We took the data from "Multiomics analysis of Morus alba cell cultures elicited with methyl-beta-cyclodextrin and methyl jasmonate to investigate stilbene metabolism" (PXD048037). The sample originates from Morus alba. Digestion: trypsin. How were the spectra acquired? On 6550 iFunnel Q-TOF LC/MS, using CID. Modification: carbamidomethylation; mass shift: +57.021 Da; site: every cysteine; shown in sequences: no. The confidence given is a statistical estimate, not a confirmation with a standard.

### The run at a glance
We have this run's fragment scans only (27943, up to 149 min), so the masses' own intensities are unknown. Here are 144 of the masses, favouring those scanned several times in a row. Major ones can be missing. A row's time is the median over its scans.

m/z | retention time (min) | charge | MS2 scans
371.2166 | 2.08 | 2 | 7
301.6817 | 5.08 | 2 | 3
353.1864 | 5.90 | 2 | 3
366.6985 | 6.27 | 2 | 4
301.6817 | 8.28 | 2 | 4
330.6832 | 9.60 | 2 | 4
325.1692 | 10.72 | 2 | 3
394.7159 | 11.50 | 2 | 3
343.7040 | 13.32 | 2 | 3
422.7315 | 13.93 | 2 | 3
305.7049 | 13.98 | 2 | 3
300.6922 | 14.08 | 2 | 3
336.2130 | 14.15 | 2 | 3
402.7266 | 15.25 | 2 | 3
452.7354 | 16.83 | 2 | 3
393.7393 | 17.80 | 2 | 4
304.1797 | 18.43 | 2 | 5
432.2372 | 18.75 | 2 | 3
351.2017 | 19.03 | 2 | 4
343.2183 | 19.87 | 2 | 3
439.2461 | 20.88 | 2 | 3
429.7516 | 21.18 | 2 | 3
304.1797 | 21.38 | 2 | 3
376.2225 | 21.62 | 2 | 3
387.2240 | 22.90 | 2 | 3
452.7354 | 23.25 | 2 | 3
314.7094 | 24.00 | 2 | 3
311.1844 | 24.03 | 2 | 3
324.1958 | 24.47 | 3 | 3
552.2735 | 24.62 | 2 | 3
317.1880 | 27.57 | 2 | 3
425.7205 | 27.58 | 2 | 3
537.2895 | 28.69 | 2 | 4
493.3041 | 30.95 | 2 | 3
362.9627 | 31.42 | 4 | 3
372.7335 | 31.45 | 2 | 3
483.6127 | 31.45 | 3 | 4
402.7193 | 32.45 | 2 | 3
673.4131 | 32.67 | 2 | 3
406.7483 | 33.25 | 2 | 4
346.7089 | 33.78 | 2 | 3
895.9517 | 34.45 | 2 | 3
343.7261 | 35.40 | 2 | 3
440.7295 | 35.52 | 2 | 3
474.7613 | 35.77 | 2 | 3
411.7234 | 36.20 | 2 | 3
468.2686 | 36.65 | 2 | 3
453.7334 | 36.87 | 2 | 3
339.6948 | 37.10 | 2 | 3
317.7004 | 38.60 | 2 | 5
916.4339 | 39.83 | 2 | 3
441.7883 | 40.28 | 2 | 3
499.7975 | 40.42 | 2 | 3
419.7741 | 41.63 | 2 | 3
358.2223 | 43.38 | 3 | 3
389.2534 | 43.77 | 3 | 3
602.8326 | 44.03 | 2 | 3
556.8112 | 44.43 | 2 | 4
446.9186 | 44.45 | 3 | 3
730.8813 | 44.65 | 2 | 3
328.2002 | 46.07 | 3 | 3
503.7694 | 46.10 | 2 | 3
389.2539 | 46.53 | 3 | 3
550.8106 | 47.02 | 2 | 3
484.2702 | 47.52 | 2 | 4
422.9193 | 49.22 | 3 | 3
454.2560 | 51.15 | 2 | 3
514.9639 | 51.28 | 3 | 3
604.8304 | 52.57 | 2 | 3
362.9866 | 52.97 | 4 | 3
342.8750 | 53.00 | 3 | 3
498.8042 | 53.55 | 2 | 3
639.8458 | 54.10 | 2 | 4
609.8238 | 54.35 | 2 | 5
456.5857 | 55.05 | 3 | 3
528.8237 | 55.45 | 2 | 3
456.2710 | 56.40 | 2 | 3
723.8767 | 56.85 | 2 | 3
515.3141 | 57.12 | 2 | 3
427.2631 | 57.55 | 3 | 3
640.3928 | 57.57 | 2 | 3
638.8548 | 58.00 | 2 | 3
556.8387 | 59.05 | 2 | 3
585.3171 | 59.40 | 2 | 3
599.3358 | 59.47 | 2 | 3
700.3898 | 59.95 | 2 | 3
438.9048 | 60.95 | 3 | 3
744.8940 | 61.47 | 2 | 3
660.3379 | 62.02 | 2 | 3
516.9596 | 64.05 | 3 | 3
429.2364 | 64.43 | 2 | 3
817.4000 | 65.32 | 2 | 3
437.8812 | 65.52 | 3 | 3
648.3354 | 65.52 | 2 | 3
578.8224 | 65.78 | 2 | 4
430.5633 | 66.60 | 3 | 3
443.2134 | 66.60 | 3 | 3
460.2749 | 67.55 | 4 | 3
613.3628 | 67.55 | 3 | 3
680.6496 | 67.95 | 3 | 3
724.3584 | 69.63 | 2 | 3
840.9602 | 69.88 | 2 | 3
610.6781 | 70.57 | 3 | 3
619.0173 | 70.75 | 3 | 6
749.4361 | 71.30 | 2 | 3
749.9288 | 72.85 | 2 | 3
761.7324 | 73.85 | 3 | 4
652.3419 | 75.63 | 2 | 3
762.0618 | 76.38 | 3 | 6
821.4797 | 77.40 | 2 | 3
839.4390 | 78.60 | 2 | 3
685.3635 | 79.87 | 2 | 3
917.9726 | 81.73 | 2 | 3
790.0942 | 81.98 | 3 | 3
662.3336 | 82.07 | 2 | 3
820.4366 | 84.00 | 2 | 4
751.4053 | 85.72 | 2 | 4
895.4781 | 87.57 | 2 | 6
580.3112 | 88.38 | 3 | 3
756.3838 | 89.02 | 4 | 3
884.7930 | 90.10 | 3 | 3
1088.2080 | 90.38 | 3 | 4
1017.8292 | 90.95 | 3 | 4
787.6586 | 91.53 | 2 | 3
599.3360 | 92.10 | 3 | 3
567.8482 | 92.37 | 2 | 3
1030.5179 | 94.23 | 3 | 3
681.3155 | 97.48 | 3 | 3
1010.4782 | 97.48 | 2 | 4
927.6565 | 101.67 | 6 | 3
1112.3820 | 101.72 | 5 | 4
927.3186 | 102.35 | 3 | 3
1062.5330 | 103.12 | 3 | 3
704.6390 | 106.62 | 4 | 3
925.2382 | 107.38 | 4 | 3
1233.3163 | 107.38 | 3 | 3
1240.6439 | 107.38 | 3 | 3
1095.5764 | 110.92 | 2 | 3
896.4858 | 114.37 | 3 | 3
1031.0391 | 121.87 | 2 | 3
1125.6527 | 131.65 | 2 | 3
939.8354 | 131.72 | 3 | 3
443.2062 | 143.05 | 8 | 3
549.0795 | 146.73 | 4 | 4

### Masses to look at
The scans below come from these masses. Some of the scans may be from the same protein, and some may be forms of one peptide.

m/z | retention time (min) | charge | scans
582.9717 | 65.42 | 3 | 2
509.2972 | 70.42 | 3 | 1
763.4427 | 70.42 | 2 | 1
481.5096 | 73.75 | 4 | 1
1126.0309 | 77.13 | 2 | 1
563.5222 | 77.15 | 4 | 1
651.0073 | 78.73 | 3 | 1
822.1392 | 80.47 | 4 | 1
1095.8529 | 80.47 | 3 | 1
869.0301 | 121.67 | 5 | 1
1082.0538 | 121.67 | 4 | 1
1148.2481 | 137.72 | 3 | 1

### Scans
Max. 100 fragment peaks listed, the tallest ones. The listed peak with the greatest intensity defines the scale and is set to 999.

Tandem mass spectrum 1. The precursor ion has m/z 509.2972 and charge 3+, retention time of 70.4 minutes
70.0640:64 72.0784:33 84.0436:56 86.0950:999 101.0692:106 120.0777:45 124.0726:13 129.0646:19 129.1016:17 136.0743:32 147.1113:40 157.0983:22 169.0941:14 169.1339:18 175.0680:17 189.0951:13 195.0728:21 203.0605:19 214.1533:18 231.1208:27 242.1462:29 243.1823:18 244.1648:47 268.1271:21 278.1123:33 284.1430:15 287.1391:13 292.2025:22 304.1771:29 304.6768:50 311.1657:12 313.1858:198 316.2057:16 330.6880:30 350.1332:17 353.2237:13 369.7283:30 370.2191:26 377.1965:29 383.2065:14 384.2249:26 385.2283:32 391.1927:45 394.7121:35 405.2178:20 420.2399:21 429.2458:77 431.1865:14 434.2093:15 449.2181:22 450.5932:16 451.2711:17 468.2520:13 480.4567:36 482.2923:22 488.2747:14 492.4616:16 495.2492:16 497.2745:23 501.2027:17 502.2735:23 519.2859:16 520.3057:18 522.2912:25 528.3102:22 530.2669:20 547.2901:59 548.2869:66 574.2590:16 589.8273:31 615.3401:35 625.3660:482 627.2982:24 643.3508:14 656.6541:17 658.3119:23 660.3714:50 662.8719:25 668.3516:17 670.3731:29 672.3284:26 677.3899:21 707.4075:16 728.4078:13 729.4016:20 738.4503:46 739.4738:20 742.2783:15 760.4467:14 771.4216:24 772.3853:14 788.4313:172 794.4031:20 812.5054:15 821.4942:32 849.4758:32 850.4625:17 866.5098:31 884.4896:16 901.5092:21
Match: IGVNYLQLPVNAPK 99%
Protein: Catalase (A0A6G8IRL7, Morus alba)
Interpreted peaks: 70.0640 is imm. P, 72.0784 is imm. V, 84.0436 is imm. Q-NH3, 86.0950 is imm. L/I, 101.0692 is imm. Q, 129.1016 is y1-H2O, 136.0743 is imm. Y, 147.1113 is y1, 157.0983 is int(GV), 244.1648 is y2, 278.1123 is int(NY), 304.6768 is y6-NH3++, 313.1858 is y6++, 369.7283 is y7++, 384.2249 is b4, 429.2458 is y4, 528.3102 is y5, 530.2669 is b5-NH3, 547.2901 is b5, 625.3660 is y6, 643.3508 is b6-NH3, 660.3714 is b6, 738.4503 is y7, 788.4313 is b7, 849.4758 is y8-NH3, 866.5098 is y8, 884.4896 is b8-NH3, 901.5092 is b8

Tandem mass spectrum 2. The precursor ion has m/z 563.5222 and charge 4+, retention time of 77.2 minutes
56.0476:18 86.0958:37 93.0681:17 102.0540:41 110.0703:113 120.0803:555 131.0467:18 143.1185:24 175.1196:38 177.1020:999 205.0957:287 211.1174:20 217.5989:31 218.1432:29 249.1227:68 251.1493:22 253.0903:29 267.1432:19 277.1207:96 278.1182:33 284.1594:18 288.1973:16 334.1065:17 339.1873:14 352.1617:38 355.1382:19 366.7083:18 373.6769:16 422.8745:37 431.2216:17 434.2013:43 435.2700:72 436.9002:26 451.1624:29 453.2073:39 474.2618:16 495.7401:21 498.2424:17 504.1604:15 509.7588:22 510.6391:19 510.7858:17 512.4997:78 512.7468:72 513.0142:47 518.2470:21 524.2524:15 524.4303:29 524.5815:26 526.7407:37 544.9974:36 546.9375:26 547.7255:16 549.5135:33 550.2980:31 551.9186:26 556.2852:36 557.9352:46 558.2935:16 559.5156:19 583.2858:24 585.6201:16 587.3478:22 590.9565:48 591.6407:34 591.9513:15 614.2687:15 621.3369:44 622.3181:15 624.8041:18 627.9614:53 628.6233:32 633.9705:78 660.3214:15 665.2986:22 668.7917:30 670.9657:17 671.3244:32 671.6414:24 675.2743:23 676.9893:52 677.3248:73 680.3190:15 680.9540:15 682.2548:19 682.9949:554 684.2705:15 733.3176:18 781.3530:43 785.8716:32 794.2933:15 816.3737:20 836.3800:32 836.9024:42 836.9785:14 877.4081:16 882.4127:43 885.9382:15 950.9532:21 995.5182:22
Match: GFFEVTHDVSHLTCADFLR 99%
Protein: Catalase (A0A6G8IRL7, Morus alba)
Interpreted peaks: 86.0958 is imm. L/I, 102.0540 is imm. E, 110.0703 is imm. H, 120.0803 is imm. F, 175.1196 is y1, 177.1020 is a2, 205.0957 is b2, 218.1432 is y3++, 251.1493 is int(HL), 267.1432 is y4-NH3++, 288.1973 is y2, 352.1617 is b3, 435.2700 is y3, 453.2073 is int(VTHD), 512.4997 is y17++++, 512.7468 is y17++++ isotope, 524.2524 is y13+++, 550.2980 is y4, 557.9352 is y14+++, 590.9565 is y15+++, 621.3369 is y5, 633.9705 is y16+++, 682.9949 is y17+++, 781.3530 is y6, 785.8716 is y13++, 877.4081 is y15-NH3++, 882.4127 is y7, 885.9382 is y15++

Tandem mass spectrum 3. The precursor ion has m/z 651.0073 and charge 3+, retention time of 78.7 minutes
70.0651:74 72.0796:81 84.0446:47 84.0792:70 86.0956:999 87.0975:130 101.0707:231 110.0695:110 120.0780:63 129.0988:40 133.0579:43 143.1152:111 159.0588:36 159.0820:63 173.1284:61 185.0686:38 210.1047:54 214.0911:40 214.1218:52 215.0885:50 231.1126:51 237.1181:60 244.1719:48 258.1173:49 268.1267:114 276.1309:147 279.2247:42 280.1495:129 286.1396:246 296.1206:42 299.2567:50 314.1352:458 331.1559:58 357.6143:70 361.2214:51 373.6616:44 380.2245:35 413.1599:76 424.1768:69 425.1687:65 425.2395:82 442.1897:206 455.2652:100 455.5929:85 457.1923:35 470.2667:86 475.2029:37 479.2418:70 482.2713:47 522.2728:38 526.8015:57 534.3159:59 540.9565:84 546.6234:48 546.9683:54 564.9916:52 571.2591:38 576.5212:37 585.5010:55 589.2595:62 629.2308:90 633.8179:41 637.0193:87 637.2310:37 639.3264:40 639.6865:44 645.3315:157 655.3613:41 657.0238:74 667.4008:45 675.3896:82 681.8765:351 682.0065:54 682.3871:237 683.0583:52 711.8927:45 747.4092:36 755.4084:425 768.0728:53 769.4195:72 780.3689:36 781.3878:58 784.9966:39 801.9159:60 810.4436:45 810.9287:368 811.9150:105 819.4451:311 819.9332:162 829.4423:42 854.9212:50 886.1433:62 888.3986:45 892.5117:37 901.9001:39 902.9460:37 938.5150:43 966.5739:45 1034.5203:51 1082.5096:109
Match: none found

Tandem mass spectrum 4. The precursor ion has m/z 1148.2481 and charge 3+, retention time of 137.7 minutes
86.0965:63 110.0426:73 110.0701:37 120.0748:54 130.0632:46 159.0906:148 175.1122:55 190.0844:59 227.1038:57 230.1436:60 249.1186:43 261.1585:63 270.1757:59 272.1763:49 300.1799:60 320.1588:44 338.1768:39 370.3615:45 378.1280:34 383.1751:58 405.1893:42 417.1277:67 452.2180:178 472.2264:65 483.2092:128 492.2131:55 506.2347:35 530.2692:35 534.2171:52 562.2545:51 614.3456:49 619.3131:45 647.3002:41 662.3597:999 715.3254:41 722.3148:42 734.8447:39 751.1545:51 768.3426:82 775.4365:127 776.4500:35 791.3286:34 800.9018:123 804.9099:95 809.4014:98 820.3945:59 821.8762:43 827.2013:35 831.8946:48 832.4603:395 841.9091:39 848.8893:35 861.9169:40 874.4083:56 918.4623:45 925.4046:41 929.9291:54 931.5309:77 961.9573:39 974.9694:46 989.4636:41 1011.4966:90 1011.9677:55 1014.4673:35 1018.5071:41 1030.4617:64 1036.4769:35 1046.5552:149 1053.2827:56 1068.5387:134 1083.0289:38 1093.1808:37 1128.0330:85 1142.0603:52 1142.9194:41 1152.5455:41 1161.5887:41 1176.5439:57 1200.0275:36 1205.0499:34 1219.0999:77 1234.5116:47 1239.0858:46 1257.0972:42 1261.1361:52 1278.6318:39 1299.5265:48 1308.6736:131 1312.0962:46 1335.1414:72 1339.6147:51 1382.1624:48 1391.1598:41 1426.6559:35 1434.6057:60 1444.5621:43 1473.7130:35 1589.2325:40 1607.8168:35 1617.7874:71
Match: VLDFLSFHPESMLTFAWLFDDVGIPINYR 90%
Protein: Catalase (A0A6G8IRL7, Morus alba)
Interpreted peaks: 86.0965 is imm. L/I, 110.0701 is imm. H, 159.0906 is imm. W, 261.1585 is int(FL), 320.1588 is int(TFA), 338.1768 is y2, 378.1280 is int(FDD), 405.1893 is int(FAW), 452.2180 is y3, 506.2347 is int(TFAW), 662.3597 is y5, 775.4365 is y6, 809.4014 is b14++, 832.4603 is y7, 918.4623 is b16++, 931.5309 is y8, 1011.4966 is b17++, 1046.5552 is y9, 1161.5887 is y10, 1308.6736 is y11, 1382.1624 is b24-H2O++, 1391.1598 is b24++, 1607.8168 is y13, 1617.7874 is b14

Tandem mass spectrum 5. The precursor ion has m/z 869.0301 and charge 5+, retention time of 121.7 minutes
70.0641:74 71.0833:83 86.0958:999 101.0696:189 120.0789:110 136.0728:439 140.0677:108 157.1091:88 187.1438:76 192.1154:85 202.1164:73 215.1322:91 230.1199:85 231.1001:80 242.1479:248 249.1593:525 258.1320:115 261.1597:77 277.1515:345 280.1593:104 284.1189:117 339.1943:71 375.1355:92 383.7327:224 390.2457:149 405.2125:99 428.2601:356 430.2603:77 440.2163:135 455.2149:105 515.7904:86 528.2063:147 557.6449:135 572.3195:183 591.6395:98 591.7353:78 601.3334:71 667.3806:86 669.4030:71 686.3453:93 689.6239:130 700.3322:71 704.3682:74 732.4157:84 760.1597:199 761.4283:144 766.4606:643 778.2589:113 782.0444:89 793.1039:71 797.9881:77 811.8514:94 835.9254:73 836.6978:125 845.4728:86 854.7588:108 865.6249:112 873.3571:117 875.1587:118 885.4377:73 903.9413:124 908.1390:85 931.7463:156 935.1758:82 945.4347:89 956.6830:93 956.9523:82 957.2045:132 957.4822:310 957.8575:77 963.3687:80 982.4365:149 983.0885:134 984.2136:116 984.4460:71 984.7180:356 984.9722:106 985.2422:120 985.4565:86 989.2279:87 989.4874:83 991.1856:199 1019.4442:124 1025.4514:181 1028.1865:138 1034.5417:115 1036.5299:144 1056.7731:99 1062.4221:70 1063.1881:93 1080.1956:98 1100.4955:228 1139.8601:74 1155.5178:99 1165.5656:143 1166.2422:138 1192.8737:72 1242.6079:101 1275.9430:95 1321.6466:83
Match: LYIQTLDPADEDKFDFDILDTTTIWPEDLIPLQPVGR plus a calcium ion in place of two protons (+37.947 Da), site not determined 40%
Protein: Catalase (A0A6G8IRL7, Morus alba), if the peptide is right
Interpreted peaks: 70.0641 is imm. P, 86.0958 is imm. L/I, 101.0696 is imm. Q, 120.0789 is imm. F, 136.0728 is imm. Y, 157.1091 is y1-H2O, 249.1593 is a2, 277.1515 is b2, 383.7327 is y7++, 390.2457 is b3, 405.2125 is int(YIQ), 428.2601 is y4, 601.3334 is b5-H2O, 669.4030 is y6, 686.3453 is y12++, 732.4157 is b6, 766.4606 is y7, 835.9254 is y14++, 865.6249 is precursor-NH3^5, 1028.1865 is y26+++, 1165.5656 is y30+++, 1242.6079 is b11-NH3

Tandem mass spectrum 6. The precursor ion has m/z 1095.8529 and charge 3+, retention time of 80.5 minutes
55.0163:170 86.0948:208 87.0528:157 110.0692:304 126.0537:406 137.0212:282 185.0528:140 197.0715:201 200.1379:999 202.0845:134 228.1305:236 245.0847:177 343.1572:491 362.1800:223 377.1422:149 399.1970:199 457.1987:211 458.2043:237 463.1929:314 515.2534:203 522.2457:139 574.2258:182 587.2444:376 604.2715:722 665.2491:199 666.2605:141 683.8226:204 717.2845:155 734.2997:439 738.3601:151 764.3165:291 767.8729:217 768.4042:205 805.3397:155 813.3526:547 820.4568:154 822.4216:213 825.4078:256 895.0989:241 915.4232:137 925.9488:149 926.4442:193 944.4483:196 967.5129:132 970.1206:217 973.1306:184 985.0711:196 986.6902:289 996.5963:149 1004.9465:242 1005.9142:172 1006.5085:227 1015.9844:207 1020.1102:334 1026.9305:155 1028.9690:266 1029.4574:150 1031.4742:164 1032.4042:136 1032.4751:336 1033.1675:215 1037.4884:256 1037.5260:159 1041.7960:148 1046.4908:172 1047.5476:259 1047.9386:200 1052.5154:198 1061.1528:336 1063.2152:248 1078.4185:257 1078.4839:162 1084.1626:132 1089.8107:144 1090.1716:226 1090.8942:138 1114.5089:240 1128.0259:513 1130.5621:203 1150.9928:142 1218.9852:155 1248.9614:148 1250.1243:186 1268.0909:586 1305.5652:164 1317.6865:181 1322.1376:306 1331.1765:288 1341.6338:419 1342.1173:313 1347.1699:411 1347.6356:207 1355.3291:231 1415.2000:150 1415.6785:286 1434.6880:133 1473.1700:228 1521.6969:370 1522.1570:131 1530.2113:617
Match: NIDNFFAENEQLAMNPAHVVPGIHYSDDK 90%
Protein: Catalase (A0A6G8IRL7, Morus alba)
Interpreted peaks: 86.0948 is imm. L/I, 110.0692 is imm. H, 200.1379 is a2, 228.1305 is b2, 343.1572 is b3, 377.1422 is int(DNF), 457.1987 is b4, 587.2444 is b5-NH3, 604.2715 is b5, 734.2997 is b6-NH3, 764.3165 is y6, 767.8729 is y14++, 805.3397 is b7-NH3, 925.9488 is y17++, 926.4442 is y17++ isotope, 1028.9690 is b18++, 1031.4742 is y9, 1037.5260 is y19-H2O++, 1078.4839 is b19++, 1090.1716 is precursor-NH3+++, 1128.0259 is b20++, 1130.5621 is y10, 1268.0909 is y23++, 1341.6338 is y24++

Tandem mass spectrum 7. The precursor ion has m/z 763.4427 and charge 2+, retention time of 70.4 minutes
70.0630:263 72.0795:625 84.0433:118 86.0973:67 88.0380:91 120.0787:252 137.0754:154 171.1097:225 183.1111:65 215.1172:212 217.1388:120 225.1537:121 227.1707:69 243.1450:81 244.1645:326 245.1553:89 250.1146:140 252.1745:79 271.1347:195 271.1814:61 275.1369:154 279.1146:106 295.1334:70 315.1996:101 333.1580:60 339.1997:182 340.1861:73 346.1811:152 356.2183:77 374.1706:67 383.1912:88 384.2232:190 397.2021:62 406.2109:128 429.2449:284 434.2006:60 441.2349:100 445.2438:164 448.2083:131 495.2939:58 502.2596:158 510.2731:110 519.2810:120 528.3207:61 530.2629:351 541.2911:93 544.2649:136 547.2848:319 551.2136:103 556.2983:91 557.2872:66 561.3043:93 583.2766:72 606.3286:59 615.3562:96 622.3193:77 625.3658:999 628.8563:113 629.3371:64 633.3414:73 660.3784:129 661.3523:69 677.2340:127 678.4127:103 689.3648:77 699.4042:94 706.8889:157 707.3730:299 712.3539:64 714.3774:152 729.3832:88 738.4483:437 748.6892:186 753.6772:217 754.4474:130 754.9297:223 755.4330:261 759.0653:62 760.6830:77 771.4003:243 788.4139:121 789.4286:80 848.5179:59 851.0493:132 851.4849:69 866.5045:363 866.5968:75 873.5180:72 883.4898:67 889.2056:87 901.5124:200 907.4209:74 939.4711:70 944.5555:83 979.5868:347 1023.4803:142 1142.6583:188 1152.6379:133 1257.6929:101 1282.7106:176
The same neutral mass as scan 1, in a different charge state and at about the same time. The peaks in common include that scan's b6, b8, y2, y4, y5, y6, y7 and y8.
Match: IGVNYLQLPVNAPK 99%
Protein: Catalase (A0A6G8IRL7, Morus alba)
Interpreted peaks: 70.0630 is imm. P, 72.0795 is imm. V, 84.0433 is imm. Q-NH3, 86.0973 is imm. L/I, 171.1097 is b2, 244.1645 is y2, 252.1745 is b3-H2O, 315.1996 is y3, 339.1997 is int(QLP), 384.2232 is b4, 429.2449 is y4, 434.2006 is int(GVNY), 528.3207 is y5, 530.2629 is b5-NH3, 547.2848 is b5, 625.3658 is y6, 628.8563 is y11++, 660.3784 is b6, 706.8889 is y13++, 738.4483 is y7, 754.9297 is precursor-NH3++, 755.4330 is precursor-NH3++ isotope, 771.4003 is b7-NH3, 866.5045 is y8, 873.5180 is a8, 883.4898 is b8-H2O, 901.5124 is b8, 979.5868 is y9, 1142.6583 is y10, 1282.7106 is b12

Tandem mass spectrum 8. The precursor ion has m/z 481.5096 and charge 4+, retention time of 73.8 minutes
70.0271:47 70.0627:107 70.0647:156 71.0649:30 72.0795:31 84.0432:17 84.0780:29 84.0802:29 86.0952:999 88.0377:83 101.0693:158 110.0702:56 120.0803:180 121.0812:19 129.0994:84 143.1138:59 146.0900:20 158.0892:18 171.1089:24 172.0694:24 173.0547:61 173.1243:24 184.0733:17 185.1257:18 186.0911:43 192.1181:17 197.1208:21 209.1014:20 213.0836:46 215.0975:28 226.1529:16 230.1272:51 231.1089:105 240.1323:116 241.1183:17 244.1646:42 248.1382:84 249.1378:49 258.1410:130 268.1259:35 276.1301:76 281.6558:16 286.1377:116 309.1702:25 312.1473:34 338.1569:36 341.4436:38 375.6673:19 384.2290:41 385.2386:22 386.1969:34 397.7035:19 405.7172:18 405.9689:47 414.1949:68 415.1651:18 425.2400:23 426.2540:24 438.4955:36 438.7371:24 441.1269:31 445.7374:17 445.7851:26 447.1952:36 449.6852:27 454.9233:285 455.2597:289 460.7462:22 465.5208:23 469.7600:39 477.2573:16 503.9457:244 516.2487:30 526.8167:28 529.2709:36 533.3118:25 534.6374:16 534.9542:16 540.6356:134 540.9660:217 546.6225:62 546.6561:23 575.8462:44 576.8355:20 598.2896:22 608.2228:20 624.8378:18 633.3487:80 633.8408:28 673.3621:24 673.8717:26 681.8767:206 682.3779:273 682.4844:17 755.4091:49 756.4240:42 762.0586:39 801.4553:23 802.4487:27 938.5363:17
Match: DGIQFPDVIHAFKPNPK 99%
Protein: Catalase (A0A6G8IRL7, Morus alba)
Interpreted peaks: 70.0647 is imm. P, 72.0795 is imm. V, 84.0432 is imm. Q-NH3, 84.0802 is imm. K-NH3, 86.0952 is imm. L/I, 88.0377 is a1, 101.0693 is imm. Q, 110.0702 is imm. H, 120.0803 is imm. F, 173.0547 is b2, 209.1014 is int(HA), 226.1529 is y2-H2O, 244.1646 is y2, 258.1410 is a3, 268.1259 is b3-H2O, 286.1377 is b3, 384.2290 is y10+++, 414.1949 is b4, 425.2400 is int(PDVI), 438.4955 is y15++++, 454.9233 is y12+++, 455.2597 is y4, 469.7600 is y8++, 477.2573 is precursor-NH3++++, 503.9457 is y13+++, 546.6225 is y14+++, 575.8462 is y10++, 624.8378 is y11-NH3++, 633.3487 is y11++, 673.3621 is y12-NH3++, 681.8767 is y12++, 682.3779 is y12++ isotope, 755.4091 is y13++, 801.4553 is y7

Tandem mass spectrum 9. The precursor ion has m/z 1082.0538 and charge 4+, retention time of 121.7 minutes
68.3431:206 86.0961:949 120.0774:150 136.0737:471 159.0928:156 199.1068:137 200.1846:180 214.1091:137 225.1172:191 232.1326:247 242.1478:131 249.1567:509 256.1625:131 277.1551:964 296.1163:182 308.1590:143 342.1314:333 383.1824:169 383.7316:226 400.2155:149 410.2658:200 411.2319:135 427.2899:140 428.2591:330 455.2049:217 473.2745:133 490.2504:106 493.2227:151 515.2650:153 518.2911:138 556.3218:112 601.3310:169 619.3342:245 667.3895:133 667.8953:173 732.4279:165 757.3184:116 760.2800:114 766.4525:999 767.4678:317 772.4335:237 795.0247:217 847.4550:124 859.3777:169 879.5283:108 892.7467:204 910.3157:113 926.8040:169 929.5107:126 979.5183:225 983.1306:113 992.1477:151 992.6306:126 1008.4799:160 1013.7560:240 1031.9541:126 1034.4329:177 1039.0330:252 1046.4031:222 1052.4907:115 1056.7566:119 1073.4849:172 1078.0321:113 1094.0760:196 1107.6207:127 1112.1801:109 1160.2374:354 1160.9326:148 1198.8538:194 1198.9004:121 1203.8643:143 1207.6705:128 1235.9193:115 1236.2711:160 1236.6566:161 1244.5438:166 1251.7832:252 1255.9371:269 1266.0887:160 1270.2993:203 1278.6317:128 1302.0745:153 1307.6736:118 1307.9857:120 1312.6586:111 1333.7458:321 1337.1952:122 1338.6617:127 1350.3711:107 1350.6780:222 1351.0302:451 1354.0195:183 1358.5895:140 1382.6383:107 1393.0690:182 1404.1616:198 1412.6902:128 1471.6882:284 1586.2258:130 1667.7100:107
Match: LYIQTLDPADEDKFDFDILDTTTIWPEDLIPLQPVGR + a sodium ion in place of a proton (+21.982 Da) (site open) 40%
Protein: Catalase (A0A6G8IRL7, Morus alba), if the peptide is right
Interpreted peaks: 86.0961 is imm. L/I, 136.0737 is imm. Y, 159.0928 is imm. W, 249.1567 is a2, 277.1551 is b2, 342.1314 is int(PED), 383.7316 is y7++, 411.2319 is y4-NH3, 428.2591 is y4, 518.2911 is b4, 556.3218 is y5, 601.3310 is b5-H2O, 619.3342 is b5, 667.3895 is y12++, 667.8953 is y12++ isotope, 732.4279 is b6, 766.4525 is y7, 847.4550 is b7, 879.5283 is y8, 992.6306 is y9, 1160.2374 is y30+++, 1236.2711 is y32+++, 1312.6586 is y34+++, 1333.7458 is y12, 1338.6617 is y23++

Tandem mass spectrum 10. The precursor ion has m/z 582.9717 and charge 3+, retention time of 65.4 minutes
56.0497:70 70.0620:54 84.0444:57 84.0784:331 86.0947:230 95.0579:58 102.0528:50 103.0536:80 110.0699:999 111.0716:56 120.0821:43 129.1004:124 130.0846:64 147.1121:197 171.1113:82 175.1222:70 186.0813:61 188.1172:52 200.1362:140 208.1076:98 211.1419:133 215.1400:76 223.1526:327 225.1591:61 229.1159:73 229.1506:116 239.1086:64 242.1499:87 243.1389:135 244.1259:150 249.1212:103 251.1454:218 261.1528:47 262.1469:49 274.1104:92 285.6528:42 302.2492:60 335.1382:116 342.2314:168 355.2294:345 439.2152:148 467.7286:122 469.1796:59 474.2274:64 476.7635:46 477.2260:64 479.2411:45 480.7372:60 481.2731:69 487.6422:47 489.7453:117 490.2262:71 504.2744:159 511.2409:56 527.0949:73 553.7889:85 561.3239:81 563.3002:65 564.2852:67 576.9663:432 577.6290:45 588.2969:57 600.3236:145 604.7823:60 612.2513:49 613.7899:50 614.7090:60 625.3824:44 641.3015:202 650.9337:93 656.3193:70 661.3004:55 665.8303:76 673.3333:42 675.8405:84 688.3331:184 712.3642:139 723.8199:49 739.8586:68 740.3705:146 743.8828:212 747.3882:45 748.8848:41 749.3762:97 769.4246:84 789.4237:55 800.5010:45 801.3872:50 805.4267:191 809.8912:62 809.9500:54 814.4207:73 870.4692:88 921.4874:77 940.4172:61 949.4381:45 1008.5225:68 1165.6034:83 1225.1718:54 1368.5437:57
Match: HIEGFGVHTFTFLNK 99%
Protein: Catalase (A0A6G8IRL7, Morus alba)
Interpreted peaks: 84.0444 is imm. E-H2O, 86.0947 is imm. L/I, 110.0699 is imm. H, 111.0716 is imm. H isotope, 120.0821 is imm. F, 129.1004 is y1-H2O, 130.0846 is y1-NH3, 147.1121 is y1, 223.1526 is a2, 244.1259 is y2-NH3, 249.1212 is int(TF), 251.1454 is b2, 261.1528 is y2, 439.2152 is b8++, 480.7372 is b9-H2O++, 489.7453 is b9++, 504.2744 is y8++, 576.9663 is precursor-H2O+++, 613.7899 is b11++, 641.3015 is b6, 675.8405 is y12-NH3++, 740.3705 is b7, 743.8828 is b13++, 748.8848 is y13++, 769.4246 is y6, 805.4267 is y14++, 870.4692 is y7

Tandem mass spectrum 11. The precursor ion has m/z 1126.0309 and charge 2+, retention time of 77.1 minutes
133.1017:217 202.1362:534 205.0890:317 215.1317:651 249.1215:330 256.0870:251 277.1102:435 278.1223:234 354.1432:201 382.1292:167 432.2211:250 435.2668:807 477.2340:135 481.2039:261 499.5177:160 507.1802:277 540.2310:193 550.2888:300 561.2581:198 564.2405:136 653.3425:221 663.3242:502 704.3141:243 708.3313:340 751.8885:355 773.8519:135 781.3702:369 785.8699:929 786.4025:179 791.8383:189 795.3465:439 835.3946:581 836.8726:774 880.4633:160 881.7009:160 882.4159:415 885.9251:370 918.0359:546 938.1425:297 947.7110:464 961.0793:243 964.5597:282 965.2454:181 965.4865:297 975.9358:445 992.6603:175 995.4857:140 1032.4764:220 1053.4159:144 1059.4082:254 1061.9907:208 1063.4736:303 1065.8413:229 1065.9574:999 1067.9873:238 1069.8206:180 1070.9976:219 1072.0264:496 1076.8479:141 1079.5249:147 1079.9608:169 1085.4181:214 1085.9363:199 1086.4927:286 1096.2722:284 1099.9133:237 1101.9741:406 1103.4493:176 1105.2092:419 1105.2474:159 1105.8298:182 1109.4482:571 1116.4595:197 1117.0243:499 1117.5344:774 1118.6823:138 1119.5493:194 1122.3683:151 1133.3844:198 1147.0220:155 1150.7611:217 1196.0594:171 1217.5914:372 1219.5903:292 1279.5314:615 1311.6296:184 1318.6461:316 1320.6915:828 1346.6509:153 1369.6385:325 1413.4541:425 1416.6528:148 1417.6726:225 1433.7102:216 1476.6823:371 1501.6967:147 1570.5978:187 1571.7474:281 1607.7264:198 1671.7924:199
The same neutral mass as scan 2, at another charge and at about the same time. Shared peaks include scan 2's y3, y4, y6, y7, y13++ and y15++.
Match: GFFEVTHDVSHLTCADFLR 99%
Protein: Catalase (A0A6G8IRL7, Morus alba)
Interpreted peaks: 435.2668 is y3, 477.2340 is int(FEVT), 481.2039 is b4, 550.2888 is y4, 663.3242 is b6-H2O, 708.3313 is y12-H2O++, 781.3702 is y6, 785.8699 is y13++, 882.4159 is y7, 885.9251 is y15++, 995.4857 is y8, 1032.4764 is b9, 1117.0243 is precursor-H2O++, 1117.5344 is precursor-NH3++, 1219.5903 is y10, 1318.6461 is y11, 1369.6385 is b12, 1416.6528 is y12-NH3, 1433.7102 is y12, 1671.7924 is y14

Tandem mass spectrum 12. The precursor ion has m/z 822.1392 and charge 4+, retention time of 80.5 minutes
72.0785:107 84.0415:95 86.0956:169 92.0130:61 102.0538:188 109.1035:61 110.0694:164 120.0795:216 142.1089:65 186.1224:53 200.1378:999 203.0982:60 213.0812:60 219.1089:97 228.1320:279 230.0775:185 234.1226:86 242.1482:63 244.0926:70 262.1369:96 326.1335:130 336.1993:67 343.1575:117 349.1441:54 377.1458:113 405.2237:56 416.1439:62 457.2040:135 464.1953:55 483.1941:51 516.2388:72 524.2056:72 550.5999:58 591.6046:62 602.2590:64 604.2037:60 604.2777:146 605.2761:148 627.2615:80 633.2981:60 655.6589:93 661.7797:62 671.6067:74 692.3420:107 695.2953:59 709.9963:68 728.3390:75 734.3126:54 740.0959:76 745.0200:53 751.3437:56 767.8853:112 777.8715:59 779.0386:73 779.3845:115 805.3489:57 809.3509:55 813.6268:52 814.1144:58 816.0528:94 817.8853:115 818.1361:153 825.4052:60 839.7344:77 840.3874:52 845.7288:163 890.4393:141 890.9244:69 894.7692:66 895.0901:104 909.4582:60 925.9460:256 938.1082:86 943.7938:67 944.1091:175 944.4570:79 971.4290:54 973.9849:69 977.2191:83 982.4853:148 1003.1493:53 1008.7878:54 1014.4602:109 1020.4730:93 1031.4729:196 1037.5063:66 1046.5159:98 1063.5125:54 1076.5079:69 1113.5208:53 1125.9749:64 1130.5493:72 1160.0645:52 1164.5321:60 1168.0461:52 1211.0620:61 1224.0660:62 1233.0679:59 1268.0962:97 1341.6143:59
The same neutral mass as scan 6, in a different charge state and at about the same time. Shared peaks include scan 6's b4, b5, y9, y10, y14++, y17++, y23++ and y24++.
Match: NIDNFFAENEQLAMNPAHVVPGIHYSDDK 99%
Protein: Catalase (A0A6G8IRL7, Morus alba)
Interpreted peaks: 72.0785 is imm. V, 86.0956 is imm. L/I, 102.0538 is imm. E, 110.0694 is imm. H, 120.0795 is imm. F, 200.1378 is a2, 228.1320 is b2, 230.0775 is int(DN), 242.1482 is int(QL), 244.0926 is int(EN), 262.1369 is y2, 326.1335 is b3-NH3, 336.1993 is int(HVV), 343.1575 is b3, 377.1458 is int(DNF), 405.2237 is int(PAHV), 457.2040 is b4, 464.1953 is y4, 516.2388 is y9++, 604.2777 is b5, 627.2615 is y5, 734.3126 is b6-NH3, 751.3437 is b6, 767.8853 is y14++, 779.0386 is y21+++, 805.3489 is b7-NH3, 817.8853 is precursor-NH3++++, 818.1361 is precursor-NH3++++ isotope, 845.7288 is y23+++, 890.4393 is y16++, 894.7692 is y24+++, 925.9460 is y17++, 943.7938 is y25+++, 973.9849 is y18-NH3++, 982.4853 is y18++, 1008.7878 is b27+++, 1014.4602 is y9-NH3, 1031.4729 is y9, 1037.5063 is y19-H2O++, 1046.5159 is y19++, 1113.5208 is y10-NH3, 1130.5493 is y10, 1168.0461 is y21++, 1224.0660 is y22-NH3++, 1268.0962 is y23++, 1341.6143 is y24++

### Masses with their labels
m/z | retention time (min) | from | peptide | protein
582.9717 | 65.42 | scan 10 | HIEGFGVHTFTFLNK | Catalase (A0A6G8IRL7)
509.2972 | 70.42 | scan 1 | IGVNYLQLPVNAPK | Catalase (A0A6G8IRL7)
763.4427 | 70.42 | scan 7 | IGVNYLQLPVNAPK | Catalase (A0A6G8IRL7)
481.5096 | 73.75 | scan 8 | DGIQFPDVIHAFKPNPK | Catalase (A0A6G8IRL7)
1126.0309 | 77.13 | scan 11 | GFFEVTHDVSHLTCADFLR | Catalase (A0A6G8IRL7)
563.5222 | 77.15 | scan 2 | GFFEVTHDVSHLTCADFLR | Catalase (A0A6G8IRL7)
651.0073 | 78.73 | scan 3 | unknown | -
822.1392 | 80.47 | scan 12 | NIDNFFAENEQLAMNPAHVVPGIHYSDDK | Catalase (A0A6G8IRL7)
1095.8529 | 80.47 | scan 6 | NIDNFFAENEQLAMNPAHVVPGIHYSDDK | Catalase (A0A6G8IRL7)
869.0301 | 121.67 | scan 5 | LYIQTLDPADEDKFDFDILDTTTIWPEDLIPLQPVGR + a calcium ion in place of two protons (+37.947 Da) (site open) (only a guess) | Catalase (A0A6G8IRL7), if the peptide is right
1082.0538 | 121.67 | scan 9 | LYIQTLDPADEDKFDFDILDTTTIWPEDLIPLQPVGR with a sodium ion in place of a proton (+21.982 Da); the site is not settled (only a guess) | Catalase (A0A6G8IRL7), if the peptide is right
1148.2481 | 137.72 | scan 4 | VLDFLSFHPESMLTFAWLFDDVGIPINYR | Catalase (A0A6G8IRL7)

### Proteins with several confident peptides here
- Scans 1, 2, 4, 6, 7, 8, 10, 11 and 12: 6 peptides of Catalase (A0A6G8IRL7, Morus alba). These scans cover residues 73-91, 147-163, 172-215, 311-339 and 356-369 of its 492 residues. Scans 5 and 9 may belong here too.